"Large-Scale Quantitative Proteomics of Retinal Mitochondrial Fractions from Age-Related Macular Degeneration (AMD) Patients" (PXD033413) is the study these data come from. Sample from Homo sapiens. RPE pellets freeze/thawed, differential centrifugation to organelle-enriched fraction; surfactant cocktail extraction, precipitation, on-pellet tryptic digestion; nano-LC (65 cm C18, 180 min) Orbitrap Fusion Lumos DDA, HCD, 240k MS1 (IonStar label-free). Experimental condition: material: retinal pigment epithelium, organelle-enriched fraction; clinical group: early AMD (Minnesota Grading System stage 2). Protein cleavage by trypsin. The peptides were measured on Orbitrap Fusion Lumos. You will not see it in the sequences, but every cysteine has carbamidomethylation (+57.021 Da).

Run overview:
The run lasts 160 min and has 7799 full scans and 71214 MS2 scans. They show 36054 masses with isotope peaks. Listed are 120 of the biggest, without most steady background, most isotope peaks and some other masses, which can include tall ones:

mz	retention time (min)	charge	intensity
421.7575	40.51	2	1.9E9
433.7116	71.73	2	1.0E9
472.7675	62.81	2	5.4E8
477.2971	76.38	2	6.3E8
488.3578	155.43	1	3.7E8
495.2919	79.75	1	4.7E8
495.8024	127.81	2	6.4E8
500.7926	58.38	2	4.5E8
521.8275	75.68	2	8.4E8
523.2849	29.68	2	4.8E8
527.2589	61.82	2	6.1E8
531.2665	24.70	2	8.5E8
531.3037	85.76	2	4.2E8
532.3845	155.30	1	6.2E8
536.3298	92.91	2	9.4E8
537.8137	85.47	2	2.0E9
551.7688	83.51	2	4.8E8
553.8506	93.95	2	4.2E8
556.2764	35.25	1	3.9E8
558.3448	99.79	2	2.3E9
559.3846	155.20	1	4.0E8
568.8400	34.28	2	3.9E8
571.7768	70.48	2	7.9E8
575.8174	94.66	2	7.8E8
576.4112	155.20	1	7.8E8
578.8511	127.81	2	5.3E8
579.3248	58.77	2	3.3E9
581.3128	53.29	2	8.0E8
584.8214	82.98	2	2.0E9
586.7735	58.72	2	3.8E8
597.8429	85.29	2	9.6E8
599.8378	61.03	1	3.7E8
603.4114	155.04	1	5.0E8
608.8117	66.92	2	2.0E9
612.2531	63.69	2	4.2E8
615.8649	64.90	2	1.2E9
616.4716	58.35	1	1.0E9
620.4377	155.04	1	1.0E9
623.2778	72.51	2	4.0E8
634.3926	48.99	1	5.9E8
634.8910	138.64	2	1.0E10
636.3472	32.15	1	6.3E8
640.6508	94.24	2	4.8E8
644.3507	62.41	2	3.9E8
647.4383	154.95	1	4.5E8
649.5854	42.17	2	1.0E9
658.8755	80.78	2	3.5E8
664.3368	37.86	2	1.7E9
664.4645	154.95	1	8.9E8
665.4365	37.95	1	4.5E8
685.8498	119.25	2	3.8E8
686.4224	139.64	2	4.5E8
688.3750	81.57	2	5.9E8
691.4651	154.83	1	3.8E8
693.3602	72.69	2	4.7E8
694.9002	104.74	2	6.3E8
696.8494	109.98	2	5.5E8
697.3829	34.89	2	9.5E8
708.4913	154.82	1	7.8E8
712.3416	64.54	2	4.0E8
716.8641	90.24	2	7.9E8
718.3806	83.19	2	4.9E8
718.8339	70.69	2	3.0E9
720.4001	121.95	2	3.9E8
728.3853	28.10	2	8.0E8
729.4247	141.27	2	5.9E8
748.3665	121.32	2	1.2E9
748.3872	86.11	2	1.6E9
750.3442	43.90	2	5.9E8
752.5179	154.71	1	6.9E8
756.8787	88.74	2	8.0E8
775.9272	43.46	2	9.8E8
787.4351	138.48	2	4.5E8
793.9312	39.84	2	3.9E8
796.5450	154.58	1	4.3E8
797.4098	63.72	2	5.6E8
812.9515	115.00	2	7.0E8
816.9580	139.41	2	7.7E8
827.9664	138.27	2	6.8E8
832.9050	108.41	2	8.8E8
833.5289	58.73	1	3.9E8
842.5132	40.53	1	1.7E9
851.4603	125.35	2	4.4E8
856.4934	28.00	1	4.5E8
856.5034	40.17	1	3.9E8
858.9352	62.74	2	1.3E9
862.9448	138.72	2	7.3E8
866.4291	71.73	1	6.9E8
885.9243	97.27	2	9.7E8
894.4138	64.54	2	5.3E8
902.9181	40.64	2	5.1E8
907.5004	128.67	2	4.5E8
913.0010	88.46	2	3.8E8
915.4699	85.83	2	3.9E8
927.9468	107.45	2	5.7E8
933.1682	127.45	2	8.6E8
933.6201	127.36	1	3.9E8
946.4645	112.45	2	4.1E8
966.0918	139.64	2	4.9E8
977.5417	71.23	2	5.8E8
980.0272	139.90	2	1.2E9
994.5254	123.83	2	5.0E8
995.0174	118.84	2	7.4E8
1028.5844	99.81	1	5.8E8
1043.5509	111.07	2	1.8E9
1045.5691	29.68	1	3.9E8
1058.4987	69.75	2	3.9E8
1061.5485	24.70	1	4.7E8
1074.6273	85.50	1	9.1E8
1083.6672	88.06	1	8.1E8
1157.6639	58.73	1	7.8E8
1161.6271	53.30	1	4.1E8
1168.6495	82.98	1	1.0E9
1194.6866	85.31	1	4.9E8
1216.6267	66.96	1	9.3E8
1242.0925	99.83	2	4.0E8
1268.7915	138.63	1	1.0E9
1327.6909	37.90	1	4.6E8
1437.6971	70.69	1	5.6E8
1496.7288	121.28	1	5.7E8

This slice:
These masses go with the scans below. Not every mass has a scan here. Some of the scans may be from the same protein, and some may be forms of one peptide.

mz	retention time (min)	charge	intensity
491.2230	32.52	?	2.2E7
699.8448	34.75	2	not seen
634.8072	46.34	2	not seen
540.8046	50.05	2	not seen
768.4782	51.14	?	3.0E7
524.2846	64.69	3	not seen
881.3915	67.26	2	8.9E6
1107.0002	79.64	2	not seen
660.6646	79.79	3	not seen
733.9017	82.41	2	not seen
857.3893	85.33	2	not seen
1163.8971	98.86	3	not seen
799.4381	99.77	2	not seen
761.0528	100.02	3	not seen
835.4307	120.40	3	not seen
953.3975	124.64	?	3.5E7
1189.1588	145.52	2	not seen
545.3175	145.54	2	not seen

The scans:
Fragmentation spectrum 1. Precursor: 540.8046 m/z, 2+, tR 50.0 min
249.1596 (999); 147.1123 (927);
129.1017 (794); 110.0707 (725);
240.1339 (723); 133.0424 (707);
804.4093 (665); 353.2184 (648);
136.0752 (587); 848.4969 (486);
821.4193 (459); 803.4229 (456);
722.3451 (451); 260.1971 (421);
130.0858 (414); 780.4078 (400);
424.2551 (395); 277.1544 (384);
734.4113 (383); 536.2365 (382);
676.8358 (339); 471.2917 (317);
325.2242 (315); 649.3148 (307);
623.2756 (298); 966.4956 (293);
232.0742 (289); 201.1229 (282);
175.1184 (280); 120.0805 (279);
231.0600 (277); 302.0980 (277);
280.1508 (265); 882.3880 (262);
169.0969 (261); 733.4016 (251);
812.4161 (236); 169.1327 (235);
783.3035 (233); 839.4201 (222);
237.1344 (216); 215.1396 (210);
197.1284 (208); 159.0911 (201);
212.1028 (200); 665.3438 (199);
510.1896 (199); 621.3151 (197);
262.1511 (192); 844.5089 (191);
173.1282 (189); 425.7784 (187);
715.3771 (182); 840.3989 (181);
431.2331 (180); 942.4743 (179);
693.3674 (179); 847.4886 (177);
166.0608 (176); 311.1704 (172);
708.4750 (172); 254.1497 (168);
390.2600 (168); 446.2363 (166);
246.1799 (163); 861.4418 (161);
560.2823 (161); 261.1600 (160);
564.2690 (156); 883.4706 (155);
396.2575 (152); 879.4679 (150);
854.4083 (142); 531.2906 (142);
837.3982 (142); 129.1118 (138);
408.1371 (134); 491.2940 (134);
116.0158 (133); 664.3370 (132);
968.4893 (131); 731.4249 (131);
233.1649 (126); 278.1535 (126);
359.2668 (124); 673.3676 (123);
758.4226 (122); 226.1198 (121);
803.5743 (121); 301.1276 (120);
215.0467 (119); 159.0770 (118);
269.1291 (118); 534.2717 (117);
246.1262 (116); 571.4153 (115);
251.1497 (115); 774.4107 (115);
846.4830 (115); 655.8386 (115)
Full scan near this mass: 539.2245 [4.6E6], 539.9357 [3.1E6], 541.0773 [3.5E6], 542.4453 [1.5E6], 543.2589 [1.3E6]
Best hit: DDAAHLVVLK
Assignment confidence: 0.99
Lower-ranked matches: none in contention
Peaks accounted for:
110.0707 → imm(H)
129.1017 → y(1)-H2O
130.0858 → y(1)-NH3
147.1123 → y(1)
231.0600 → b(2)
260.1971 → y(2)
302.0980 → b(3)
359.2668 → y(3)
390.2600 → y(7) 2+
425.7784 → y(8) 2+
510.1896 → b(5)
571.4153 → y(5)
623.2756 → b(6)
708.4750 → y(6)
722.3451 → b(7)
821.4193 → b(8)

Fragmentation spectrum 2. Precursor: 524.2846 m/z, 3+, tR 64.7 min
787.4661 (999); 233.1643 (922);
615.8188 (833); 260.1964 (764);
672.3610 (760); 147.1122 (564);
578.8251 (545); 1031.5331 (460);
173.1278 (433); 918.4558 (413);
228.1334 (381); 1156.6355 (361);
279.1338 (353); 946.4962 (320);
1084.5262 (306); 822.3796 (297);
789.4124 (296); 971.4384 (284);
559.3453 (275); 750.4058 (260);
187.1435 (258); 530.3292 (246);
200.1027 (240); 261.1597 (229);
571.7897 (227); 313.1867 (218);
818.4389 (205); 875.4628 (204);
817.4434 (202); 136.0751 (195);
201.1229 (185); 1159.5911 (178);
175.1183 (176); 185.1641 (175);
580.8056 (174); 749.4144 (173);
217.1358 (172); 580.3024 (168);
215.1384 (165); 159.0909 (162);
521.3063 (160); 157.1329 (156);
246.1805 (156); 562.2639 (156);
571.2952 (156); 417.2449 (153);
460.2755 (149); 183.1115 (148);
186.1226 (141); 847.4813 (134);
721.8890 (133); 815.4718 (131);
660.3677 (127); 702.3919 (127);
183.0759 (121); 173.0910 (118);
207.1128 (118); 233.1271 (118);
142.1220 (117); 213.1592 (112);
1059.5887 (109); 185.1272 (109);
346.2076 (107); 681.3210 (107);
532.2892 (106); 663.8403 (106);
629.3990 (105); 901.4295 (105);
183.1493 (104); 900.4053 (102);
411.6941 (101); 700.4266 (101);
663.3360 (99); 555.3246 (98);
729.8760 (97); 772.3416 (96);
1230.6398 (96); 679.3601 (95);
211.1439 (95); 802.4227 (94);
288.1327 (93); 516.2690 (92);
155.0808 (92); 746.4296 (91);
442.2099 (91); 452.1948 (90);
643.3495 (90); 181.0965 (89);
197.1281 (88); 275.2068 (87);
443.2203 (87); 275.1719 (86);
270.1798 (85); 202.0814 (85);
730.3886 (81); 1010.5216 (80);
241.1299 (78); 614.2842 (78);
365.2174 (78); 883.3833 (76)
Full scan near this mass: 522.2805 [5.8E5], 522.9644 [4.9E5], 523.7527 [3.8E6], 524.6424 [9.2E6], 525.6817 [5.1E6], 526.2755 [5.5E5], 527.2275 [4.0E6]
Best hit: AGVLAQLEEERDLK
Assignment confidence: 0.99
Lower-ranked matches: none in contention
Peaks accounted for:
147.1122 → y(1)
228.1334 → b(3)
260.1964 → y(2)
270.1798 → internal GVL
313.1867 → internal LAQ
516.2690 → y(8) 2+
571.2952 → y(9)-H2O 2+
571.7897 → y(9)-NH3 2+
580.3024 → y(9) 2+
580.8056 → y(9) 2+ isotope
615.8188 → y(10) 2+
643.3495 → y(5)-NH3
660.3677 → y(5)
663.8403 → y(11)-NH3 2+
672.3610 → y(11) 2+
721.8890 → y(12) 2+
750.4058 → y(13) 2+
789.4124 → y(6)
901.4295 → y(7)-NH3
918.4558 → y(7)
1031.5331 → y(8)
1159.5911 → y(9)
1230.6398 → y(10)
Another precursor seems to contribute: LTSNPLASHDYILK (3+, m/z 524.62): b(2) 215.1384, y(7) 875.4628, y(8) 946.4962, y(9) 1059.5887, y(10) 1156.6355

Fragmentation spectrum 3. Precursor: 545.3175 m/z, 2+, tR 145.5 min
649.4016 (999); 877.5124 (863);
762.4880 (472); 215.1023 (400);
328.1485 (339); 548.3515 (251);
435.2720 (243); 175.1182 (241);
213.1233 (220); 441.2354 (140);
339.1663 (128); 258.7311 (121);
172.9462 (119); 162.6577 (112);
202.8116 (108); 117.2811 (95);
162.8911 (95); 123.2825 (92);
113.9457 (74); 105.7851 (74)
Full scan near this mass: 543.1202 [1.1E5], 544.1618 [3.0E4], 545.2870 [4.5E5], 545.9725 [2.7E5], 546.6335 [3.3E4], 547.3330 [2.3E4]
Best hit: (+42.01)-AVDITLLFR
Assignment confidence: 0.99
Lower-ranked matches: none in contention
Peaks accounted for:
175.1182 → y(1)
213.1233 → b(2)
215.1023 → internal VD
328.1485 → b(3)
435.2720 → y(3)
441.2354 → b(4)
548.3515 → y(4)
649.4016 → y(5)
762.4880 → y(6)
877.5124 → y(7)

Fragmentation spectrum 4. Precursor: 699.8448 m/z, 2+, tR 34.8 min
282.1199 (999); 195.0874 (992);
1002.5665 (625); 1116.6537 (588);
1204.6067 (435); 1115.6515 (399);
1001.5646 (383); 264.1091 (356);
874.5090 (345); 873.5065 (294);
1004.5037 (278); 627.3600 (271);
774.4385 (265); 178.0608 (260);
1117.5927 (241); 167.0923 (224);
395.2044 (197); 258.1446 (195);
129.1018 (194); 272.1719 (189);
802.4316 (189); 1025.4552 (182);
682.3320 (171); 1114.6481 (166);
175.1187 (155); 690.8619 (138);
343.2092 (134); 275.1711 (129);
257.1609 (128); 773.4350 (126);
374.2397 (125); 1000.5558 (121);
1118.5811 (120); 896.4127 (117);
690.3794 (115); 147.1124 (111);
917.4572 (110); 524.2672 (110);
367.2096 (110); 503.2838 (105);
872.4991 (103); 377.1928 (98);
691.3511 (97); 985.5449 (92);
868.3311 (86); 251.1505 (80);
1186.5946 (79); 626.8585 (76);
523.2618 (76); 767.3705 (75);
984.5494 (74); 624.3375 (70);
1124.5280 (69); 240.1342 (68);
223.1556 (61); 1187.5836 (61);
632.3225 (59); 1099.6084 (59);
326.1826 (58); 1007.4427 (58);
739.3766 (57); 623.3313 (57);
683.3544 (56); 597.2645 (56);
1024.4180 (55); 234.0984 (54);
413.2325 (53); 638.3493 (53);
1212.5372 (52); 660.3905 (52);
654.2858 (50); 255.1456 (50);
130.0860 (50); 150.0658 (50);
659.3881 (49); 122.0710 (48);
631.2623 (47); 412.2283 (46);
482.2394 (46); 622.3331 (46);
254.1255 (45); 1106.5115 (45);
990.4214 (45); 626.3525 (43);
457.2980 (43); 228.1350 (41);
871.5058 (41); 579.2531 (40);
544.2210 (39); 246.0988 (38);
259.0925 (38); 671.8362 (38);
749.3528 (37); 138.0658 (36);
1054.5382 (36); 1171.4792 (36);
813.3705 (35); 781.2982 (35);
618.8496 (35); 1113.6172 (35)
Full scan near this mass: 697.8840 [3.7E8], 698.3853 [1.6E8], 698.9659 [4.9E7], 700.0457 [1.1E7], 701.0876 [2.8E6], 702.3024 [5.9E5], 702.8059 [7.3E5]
Best hit: GHSLSDGLEEVQK
Assignment confidence: 0.99
Lower-ranked matches: none in contention
Peaks accounted for:
129.1018 → y(1)-H2O
130.0860 → y(1)-NH3
147.1124 → y(1)
167.0923 → a(2)
195.0874 → b(2)
228.1350 → internal VQ
254.1255 → a(3)
257.1609 → y(2)-H2O
258.1446 → y(2)-NH3
259.0925 → internal EE
264.1091 → b(3)-H2O
275.1711 → y(2)
282.1199 → b(3)
367.2096 → a(4)
374.2397 → y(3)
377.1928 → b(4)-H2O
395.2044 → b(4)
482.2394 → b(5)
503.2838 → y(4)
579.2531 → b(6)-H2O
597.2645 → b(6)
632.3225 → y(5)
654.2858 → b(7)
739.3766 → a(8)
749.3528 → b(8)-H2O
767.3705 → b(8)
802.4316 → y(7)
896.4127 → b(9)
917.4572 → y(8)
1007.4427 → b(10)-H2O
1025.4552 → b(10)
1106.5115 → b(11)-H2O
1124.5280 → b(11)
1186.5946 → y(11)-H2O
1187.5836 → y(11)-NH3
1204.6067 → y(11)

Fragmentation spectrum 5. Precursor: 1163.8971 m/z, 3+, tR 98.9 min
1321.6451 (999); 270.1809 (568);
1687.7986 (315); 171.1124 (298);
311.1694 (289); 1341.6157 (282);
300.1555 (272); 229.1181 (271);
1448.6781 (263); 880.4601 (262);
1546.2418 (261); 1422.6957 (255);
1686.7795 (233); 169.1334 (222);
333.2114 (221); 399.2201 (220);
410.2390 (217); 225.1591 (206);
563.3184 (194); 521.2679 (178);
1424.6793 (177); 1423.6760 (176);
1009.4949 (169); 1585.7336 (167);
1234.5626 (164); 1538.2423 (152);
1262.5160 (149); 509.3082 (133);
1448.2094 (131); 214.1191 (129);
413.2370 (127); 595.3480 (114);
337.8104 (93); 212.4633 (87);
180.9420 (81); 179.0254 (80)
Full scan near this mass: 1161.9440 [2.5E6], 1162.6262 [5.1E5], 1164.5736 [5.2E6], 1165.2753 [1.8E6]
Best hit: GLVEPVNVVDNGDGTHTVTYTPSQEGPYMVSVK
Assignment confidence: 0.90
Lower-ranked matches: none in contention
Peaks accounted for:
171.1124 → b(2)
214.1191 → internal VN
229.1181 → internal VE
270.1809 → b(3)
311.1694 → internal PVN
333.2114 → y(3)
399.2201 → b(4)
410.2390 → internal PVNV
509.3082 → internal PVNVV
563.3184 → y(5)
595.3480 → b(6)
880.4601 → y(8)
1009.4949 → y(9)
1234.5626 → y(23) 2+
1321.6451 → y(12)
1341.6157 → y(25) 2+
1422.6957 → y(13)
1448.6781 → b(15)-H2O
1546.2418 → y(29) 2+
1585.7336 → y(14)
1686.7795 → y(15)
1687.7986 → b(17)-NH3

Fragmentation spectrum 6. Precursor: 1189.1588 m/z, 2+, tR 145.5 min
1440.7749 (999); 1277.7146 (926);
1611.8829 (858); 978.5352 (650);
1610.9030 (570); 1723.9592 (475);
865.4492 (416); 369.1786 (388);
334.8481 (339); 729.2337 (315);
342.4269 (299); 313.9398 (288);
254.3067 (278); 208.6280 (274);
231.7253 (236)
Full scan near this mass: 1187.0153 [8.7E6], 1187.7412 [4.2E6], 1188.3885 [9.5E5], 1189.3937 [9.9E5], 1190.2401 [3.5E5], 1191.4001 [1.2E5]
Best hit: TALPAAELGLYSLVLSGALAYAGR
Assignment confidence: 0.90
Lower-ranked matches: none in contention
Peaks accounted for:
865.4492 → y(9)
978.5352 → y(10)
1277.7146 → y(13)
1440.7749 → y(14)
1610.9030 → y(16)
1723.9592 → y(17)

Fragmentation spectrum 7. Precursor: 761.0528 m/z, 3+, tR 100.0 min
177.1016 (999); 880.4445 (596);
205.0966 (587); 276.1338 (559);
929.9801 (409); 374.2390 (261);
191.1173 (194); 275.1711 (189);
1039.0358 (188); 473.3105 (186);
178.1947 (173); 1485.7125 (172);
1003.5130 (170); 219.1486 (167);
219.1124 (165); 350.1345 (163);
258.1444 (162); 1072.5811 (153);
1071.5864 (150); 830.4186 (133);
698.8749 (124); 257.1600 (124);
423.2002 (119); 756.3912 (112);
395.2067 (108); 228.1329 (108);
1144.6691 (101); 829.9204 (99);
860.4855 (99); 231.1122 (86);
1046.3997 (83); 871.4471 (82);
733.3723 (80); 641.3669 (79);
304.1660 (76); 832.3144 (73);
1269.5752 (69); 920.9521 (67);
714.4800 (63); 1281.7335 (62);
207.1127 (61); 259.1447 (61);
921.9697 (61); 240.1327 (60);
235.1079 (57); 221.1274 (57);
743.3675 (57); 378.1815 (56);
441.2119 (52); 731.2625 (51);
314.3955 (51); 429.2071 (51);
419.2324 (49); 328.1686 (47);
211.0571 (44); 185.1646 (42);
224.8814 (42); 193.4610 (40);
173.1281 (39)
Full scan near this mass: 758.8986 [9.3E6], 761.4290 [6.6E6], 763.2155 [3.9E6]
Best hit: GFAFVTFDDHDTVDKIVVQK
Assignment confidence: 0.99
Lower-ranked matches: none in contention
Peaks accounted for:
177.1016 → a(2)
191.1173 → internal FA-CO
205.0966 → b(2)
219.1124 → internal FA
228.1329 → internal VQ
257.1600 → y(2)-H2O
258.1444 → y(2)-NH3
275.1711 → y(2)
276.1338 → b(3)
374.2390 → y(3)
395.2067 → a(4)
423.2002 → b(4)
473.3105 → y(4)
641.3669 → y(11) 2+
698.8749 → y(12) 2+
714.4800 → y(6)
756.3912 → y(13) 2+
829.9204 → y(14) 2+
830.4186 → y(14) 2+ isotope
871.4471 → y(15)-H2O 2+
880.4445 → y(15) 2+
929.9801 → y(16) 2+
1003.5130 → y(17) 2+
1039.0358 → y(18) 2+
1144.6691 → y(10)

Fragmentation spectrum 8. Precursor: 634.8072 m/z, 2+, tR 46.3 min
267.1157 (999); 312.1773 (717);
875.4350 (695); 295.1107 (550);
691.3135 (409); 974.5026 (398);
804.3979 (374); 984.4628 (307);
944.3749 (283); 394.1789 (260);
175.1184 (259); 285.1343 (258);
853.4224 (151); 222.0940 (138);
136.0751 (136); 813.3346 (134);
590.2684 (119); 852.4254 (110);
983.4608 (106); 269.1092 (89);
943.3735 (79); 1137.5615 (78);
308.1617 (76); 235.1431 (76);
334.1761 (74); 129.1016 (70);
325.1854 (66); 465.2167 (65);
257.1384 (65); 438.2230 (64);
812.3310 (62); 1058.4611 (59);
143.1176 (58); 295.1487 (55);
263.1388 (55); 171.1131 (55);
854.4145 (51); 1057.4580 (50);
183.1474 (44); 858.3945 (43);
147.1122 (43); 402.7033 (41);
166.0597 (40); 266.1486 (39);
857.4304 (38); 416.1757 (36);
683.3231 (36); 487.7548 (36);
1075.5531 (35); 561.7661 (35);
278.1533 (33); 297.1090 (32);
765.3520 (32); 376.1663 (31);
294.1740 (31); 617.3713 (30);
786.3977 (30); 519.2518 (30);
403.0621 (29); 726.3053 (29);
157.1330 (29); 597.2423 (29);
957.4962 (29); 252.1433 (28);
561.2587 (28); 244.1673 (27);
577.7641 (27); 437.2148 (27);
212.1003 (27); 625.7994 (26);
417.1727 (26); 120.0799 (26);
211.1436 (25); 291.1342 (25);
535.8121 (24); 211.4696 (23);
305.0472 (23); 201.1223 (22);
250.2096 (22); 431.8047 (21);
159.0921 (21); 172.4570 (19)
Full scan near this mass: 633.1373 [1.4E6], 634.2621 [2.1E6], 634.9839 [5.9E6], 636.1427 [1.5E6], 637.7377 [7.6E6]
Best hit: MYVALTYDHR
Assignment confidence: 0.99
Lower-ranked matches: none in contention
Peaks accounted for:
136.0751 → imm(Y)
143.1176 → internal VA-CO
171.1131 → internal VA
175.1184 → y(1)
235.1431 → internal YV-CO
263.1388 → internal YV
267.1157 → a(2)
295.1107 → b(2)
295.1487 → y(2)-NH3
312.1773 → y(2)
334.1761 → internal YVA
376.1663 → b(3)-H2O
394.1789 → b(3)
402.7033 → y(6) 2+
438.2230 → y(7) 2+
465.2167 → b(4)
487.7548 → y(8) 2+
590.2684 → y(4)
625.7994 → p-H2O 2+
691.3135 → y(5)
804.3979 → y(6)
857.4304 → y(7)-H2O
875.4350 → y(7)
974.5026 → y(8)
1137.5615 → y(9)

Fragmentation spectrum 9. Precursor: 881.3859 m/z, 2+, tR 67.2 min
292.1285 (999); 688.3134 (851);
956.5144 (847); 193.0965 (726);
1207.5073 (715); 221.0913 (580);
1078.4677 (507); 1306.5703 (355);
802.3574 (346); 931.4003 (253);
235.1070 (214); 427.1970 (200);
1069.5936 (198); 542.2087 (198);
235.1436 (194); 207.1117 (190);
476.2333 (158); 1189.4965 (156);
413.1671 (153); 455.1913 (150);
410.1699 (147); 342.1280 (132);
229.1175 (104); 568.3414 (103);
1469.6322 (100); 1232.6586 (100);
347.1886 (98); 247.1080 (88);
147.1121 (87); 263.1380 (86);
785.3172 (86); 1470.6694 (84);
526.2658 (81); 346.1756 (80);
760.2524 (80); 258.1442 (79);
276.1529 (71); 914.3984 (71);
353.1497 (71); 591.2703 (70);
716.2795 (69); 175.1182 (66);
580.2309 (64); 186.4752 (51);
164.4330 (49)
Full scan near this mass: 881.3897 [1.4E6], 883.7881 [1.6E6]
Best hit: YGAHQPENLCLDGCK
Assignment confidence: 0.40
Lower-ranked matches: none in contention
Peaks accounted for:
147.1121 → y(1)
193.0965 → a(2)
221.0913 → b(2)
292.1285 → b(3)
1470.6694 → y(12)

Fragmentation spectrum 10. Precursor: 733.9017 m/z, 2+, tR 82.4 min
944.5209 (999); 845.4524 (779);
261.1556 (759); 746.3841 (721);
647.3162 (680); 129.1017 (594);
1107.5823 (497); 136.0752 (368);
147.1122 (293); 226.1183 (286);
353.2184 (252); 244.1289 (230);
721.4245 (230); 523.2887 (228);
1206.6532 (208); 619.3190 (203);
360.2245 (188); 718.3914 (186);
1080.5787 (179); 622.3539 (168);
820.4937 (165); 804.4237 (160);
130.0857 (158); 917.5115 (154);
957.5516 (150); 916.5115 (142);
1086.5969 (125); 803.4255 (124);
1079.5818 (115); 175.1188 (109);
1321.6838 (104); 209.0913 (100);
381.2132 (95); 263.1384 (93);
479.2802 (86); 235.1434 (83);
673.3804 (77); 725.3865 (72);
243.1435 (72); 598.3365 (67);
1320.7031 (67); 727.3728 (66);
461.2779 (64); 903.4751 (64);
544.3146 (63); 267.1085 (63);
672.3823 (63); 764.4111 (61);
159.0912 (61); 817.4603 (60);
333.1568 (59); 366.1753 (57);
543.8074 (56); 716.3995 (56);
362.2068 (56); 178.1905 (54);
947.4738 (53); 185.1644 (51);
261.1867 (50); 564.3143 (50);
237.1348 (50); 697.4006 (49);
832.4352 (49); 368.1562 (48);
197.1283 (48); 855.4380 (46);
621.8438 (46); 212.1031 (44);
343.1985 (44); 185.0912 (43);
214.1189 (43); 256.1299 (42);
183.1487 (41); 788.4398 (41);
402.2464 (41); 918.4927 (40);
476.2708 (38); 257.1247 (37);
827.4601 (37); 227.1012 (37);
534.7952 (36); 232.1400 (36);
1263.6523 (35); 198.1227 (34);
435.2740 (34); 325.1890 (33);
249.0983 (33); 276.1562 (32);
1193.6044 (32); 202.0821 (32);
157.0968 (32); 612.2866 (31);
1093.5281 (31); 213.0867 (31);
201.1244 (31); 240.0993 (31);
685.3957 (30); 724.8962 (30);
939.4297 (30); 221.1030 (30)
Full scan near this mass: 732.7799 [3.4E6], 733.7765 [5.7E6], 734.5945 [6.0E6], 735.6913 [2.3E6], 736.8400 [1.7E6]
Best hit: (-17.03)-QIGVEHVVVYVNK
Assignment confidence: 0.99
Lower-ranked matches: none in contention
Peaks accounted for:
129.1017 → y(1)-H2O
130.0857 → y(1)-NH3
136.0752 → imm(Y)
147.1122 → y(1)
157.0968 → internal GV
197.1283 → a(2)
214.1189 → internal VN
235.1434 → internal VY-CO
237.1348 → internal HV
243.1435 → y(2)-H2O
244.1289 → y(2)-NH3
249.0983 → internal EH-H2O
261.1556 → y(2)
263.1384 → internal VY
267.1085 → internal EH
343.1985 → y(3)-NH3
353.2184 → a(4)
360.2245 → y(3)
362.2068 → internal VVY
366.1753 → internal VEH
381.2132 → b(4)
435.2740 → internal HVVV
461.2779 → internal VVVY
479.2802 → y(8) 2+
523.2887 → y(4)
534.7952 → y(9)-H2O 2+
619.3190 → a(6)
621.8438 → y(11) 2+
622.3539 → y(5)
647.3162 → b(6)
718.3914 → a(7)
721.4245 → y(6)
724.8962 → p-H2O 2+
725.3865 → p-NH3 2+
746.3841 → b(7)
817.4603 → a(8)
820.4937 → y(7)
845.4524 → b(8)
944.5209 → b(9)
957.5516 → y(8)
1086.5969 → y(9)
1107.5823 → b(10)
1206.6532 → b(11)
1320.7031 → b(12)

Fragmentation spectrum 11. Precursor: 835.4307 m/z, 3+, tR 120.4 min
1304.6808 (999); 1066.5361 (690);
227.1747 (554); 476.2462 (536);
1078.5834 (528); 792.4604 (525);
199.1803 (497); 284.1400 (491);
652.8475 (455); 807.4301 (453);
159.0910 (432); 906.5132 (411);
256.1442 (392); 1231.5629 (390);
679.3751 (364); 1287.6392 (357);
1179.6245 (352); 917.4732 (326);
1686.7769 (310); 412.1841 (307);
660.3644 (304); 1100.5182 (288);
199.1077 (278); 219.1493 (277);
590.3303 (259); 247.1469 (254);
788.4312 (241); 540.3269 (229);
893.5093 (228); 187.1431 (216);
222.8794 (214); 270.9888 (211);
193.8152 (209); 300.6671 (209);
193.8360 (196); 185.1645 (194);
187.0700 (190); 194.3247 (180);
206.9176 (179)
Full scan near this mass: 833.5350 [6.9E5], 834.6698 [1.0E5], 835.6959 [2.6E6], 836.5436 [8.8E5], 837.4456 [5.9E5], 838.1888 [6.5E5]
Best hit: FVSQIAAAEPWPENATLYQQLK
Assignment confidence: 0.90
Lower-ranked matches: none in contention
Peaks accounted for:
159.0910 → imm(W)
219.1493 → a(2)
247.1469 → b(2)
412.1841 → internal PENA
652.8475 → y(11) 2+
679.3751 → y(5)
788.4312 → b(8)
792.4604 → y(6)
893.5093 → y(7)
917.4732 → b(9)
1078.5834 → y(9)
1304.6808 → y(11)

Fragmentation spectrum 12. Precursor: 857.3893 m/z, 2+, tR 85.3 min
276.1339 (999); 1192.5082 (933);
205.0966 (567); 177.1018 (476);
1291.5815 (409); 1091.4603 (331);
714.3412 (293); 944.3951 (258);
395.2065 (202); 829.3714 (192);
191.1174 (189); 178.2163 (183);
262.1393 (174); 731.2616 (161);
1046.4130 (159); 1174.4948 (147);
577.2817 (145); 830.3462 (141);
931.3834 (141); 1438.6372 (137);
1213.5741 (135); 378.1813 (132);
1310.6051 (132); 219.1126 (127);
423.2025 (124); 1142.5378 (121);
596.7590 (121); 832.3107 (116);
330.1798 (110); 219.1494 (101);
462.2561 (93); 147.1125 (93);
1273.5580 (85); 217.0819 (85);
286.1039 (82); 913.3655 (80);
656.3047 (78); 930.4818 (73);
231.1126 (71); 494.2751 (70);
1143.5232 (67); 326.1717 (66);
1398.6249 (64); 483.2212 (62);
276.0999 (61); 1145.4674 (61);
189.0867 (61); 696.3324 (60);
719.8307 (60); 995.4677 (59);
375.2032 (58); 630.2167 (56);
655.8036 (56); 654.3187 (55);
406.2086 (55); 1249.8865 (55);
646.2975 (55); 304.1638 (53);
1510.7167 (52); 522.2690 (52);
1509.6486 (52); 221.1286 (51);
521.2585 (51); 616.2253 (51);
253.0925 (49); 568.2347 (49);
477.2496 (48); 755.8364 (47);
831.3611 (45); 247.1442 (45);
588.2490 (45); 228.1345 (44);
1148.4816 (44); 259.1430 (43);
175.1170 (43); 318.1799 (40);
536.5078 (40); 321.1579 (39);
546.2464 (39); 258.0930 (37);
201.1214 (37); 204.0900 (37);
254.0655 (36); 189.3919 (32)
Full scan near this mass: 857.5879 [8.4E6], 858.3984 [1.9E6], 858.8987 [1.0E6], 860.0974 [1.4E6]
Compared with scan 7, the neutral mass is about 567.37 Da lighter. Shared peaks include that scan's b(2), b(3) and b(4). Shifted by that mass, divided by the ion's charge: scan 7's y(6) to 147.1125 (y(1) here), y(15) 2+ to 596.7590 (y(10) 2+ here), y(16) 2+ to 646.2975 (y(11) 2+ here), y(17) 2+ to 719.8307 (y(12) 2+ here).
Best hit: GFAFVTFDDHDTVDK
Assignment confidence: 0.99
Lower-ranked matches: none in contention
Peaks accounted for:
147.1125 → y(1)
177.1018 → a(2)
189.0867 → internal DT-CO
191.1174 → internal FA-CO
201.1214 → internal VT
205.0966 → b(2)
217.0819 → internal DT
219.1126 → internal FA
219.1494 → internal FV-CO
247.1442 → internal FV
253.0925 → internal DH
262.1393 → y(2)
276.1339 → b(3)
318.1799 → internal AFV
395.2065 → a(4)
423.2025 → b(4)
462.2561 → y(4)
494.2751 → a(5)
522.2690 → b(5)
577.2817 → y(5)
588.2490 → y(10)-NH3 2+
596.7590 → y(10) 2+
646.2975 → y(11) 2+
696.3324 → y(6)-H2O
714.3412 → y(6)
719.8307 → y(12) 2+
829.3714 → y(7)
944.3951 → y(8)
1091.4603 → y(9)
1174.4948 → y(10)-H2O
1192.5082 → y(10)
1273.5580 → y(11)-H2O
1291.5815 → y(11)
1438.6372 → y(12)

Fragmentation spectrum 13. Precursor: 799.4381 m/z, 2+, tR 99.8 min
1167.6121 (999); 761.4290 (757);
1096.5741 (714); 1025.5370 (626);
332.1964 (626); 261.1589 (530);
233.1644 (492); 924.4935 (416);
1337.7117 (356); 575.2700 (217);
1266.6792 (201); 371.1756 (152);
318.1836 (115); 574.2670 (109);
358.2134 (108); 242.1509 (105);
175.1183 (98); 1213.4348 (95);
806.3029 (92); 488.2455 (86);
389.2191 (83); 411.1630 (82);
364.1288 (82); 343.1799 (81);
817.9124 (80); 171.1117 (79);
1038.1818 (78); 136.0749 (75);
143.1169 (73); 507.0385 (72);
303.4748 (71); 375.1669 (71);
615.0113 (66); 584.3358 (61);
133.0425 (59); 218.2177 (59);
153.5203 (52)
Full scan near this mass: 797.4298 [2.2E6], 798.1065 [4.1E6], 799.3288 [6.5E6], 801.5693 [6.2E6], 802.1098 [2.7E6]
Best hit: IFAVAATYPYQVVR
Assignment confidence: 0.99
Lower-ranked matches: none in contention
Peaks accounted for:
136.0749 → imm(Y)
143.1169 → internal AV-CO
171.1117 → internal AV
175.1183 → y(1)
233.1644 → a(2)
242.1509 → internal AVA
261.1589 → b(2)
332.1964 → b(3)
389.2191 → internal FAVA
488.2455 → internal PYQV
761.4290 → y(6)
924.4935 → y(7)
1025.5370 → y(8)
1096.5741 → y(9)
1167.6121 → y(10)
1266.6792 → y(11)
1337.7117 → y(12)

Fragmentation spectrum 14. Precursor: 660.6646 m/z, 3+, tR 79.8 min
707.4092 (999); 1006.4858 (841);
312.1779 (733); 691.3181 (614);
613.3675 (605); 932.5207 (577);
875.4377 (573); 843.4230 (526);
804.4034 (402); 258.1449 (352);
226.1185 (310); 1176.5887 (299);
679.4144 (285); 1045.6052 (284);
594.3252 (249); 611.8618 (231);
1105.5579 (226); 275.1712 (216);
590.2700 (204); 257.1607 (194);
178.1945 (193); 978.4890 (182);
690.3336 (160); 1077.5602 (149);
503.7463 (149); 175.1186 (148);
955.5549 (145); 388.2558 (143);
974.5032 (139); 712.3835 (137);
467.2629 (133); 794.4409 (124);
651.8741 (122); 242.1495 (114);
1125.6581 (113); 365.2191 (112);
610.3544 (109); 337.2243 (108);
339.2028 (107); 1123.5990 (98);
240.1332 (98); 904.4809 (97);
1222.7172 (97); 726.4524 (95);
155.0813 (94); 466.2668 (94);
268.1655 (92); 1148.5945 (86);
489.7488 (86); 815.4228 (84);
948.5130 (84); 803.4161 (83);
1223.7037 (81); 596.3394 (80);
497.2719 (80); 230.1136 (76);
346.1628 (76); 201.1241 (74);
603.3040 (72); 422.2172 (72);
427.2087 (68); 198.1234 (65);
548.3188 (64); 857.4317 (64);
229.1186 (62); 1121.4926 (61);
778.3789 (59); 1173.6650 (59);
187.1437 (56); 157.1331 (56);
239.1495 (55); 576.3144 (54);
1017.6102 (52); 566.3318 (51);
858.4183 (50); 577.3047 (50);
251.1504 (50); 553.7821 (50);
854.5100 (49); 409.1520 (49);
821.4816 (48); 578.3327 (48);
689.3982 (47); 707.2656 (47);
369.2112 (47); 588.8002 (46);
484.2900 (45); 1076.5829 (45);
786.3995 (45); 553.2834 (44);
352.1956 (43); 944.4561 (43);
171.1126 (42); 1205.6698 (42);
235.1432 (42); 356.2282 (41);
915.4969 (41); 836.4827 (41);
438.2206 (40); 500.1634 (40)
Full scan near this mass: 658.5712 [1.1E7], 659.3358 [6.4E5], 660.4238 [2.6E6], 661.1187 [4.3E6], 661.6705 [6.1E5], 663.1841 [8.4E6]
Compared with scan 8, this peptide measures about 711.37 Da heavier. The peaks in common include that scan's y(1), y(2), y(4), y(5), y(6), y(7), y(7) 2+ and y(8). Shifted by that mass: that scan's b(2) to 1006.4858 (b(8) here), b(3) to 1105.5579 (b(9) here), b(4) to 1176.5887 (b(10) here).
Best hit: VEVRPMMYVALTYDHR
Assignment confidence: 0.99
Lower-ranked matches: none in contention
Peaks accounted for:
175.1186 → y(1)
201.1241 → a(2)
229.1186 → b(2)
312.1779 → y(2)
346.1628 → y(5) 2+
422.2172 → b(7) 2+
427.2087 → y(3)
438.2206 → y(7) 2+
467.2629 → b(4)-NH3
484.2900 → b(4)
503.7463 → b(8) 2+
553.2834 → b(9) 2+
553.7821 → b(9) 2+ isotope
588.8002 → b(10) 2+
590.2700 → y(4)
691.3181 → y(5)
712.3835 → b(6)
786.3995 → y(6)-H2O
804.4034 → y(6)
815.4228 → a(7)
843.4230 → b(7)
857.4317 → y(7)-H2O
858.4183 → y(7)-NH3
875.4377 → y(7)
974.5032 → y(8)
978.4890 → a(8)
1006.4858 → b(8)
1077.5602 → a(9)
1105.5579 → b(9)
1148.5945 → a(10)
1176.5887 → b(10)

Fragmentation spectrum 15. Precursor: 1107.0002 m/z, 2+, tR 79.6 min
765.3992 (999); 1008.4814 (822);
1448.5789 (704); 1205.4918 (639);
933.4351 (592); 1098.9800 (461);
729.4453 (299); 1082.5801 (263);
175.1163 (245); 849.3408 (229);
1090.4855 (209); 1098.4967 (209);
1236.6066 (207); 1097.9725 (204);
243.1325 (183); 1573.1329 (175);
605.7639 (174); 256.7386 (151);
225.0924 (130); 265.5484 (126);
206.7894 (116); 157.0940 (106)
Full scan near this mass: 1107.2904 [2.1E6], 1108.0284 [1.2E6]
Best hit: MTDTERDQIDQDAQIFMR
Assignment confidence: 0.90
Lower-ranked matches: none in contention
Peaks accounted for:
175.1163 → y(1)
765.3992 → y(6)
849.3408 → b(7)
933.4351 → y(15) 2+
1008.4814 → y(8)
1090.4855 → b(9)
1097.9725 → p-H2O 2+
1098.4967 → p-NH3 2+
1205.4918 → b(10)
1236.6066 → y(10)
1448.5789 → b(12)

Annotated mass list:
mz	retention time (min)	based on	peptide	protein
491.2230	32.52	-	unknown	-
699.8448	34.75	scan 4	GHSLSDGLEEVQK	MTX2
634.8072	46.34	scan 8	MYVALTYDHR	DLST
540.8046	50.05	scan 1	DDAAHLVVLK	CCM2
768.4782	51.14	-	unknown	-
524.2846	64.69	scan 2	AGVLAQLEEERDLK	MYH14
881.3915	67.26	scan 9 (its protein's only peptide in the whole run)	YGAHQPENLCLDGCK (only a guess)	IGSF6, if the peptide is right (rests on one peptide)
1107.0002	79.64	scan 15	MTDTERDQIDQDAQIFMR	STX18
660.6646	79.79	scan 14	VEVRPMMYVALTYDHR	DLST
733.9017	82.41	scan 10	(-17.03)-QIGVEHVVVYVNK	TUFM
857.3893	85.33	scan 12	GFAFVTFDDHDTVDK	HNRNPA3
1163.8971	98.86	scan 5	GLVEPVNVVDNGDGTHTVTYTPSQEGPYMVSVK	FLNB
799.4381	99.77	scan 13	IFAVAATYPYQVVR	SLC25A32
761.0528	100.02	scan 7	GFAFVTFDDHDTVDKIVVQK	HNRNPA3
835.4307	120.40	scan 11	FVSQIAAAEPWPENATLYQQLK	MTX2
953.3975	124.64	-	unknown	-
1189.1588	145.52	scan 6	TALPAAELGLYSLVLSGALAYAGR	HHATL
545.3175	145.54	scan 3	(+42.01)-AVDITLLFR	STX18

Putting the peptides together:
- Scans 3 and 15: 2 peptides of Syntaxin-18 (STX18, Q9P2W9). These scans cover residues 2-10 and 88-105 of its 335 residues.
- Scans 4 and 11: 2 peptides of Metaxin-2 (MTX2, O75431). These scans cover residues 8-29 and 96-108 of its 263 residues.
- Scans 7 and 12: 2 peptides of Heterogeneous nuclear ribonucleoprotein A3 (HNRNPA3, P51991). These scans cover residues 168-187 of its 378 residues.
- Scans 8 and 14: 2 peptides of Dihydrolipoyllysine-residue succinyltransferase component of 2-oxoglutarate dehydrogenase complex, mitochondrial (DLST, P36957). These scans cover residues 410-425 of its 453 residues.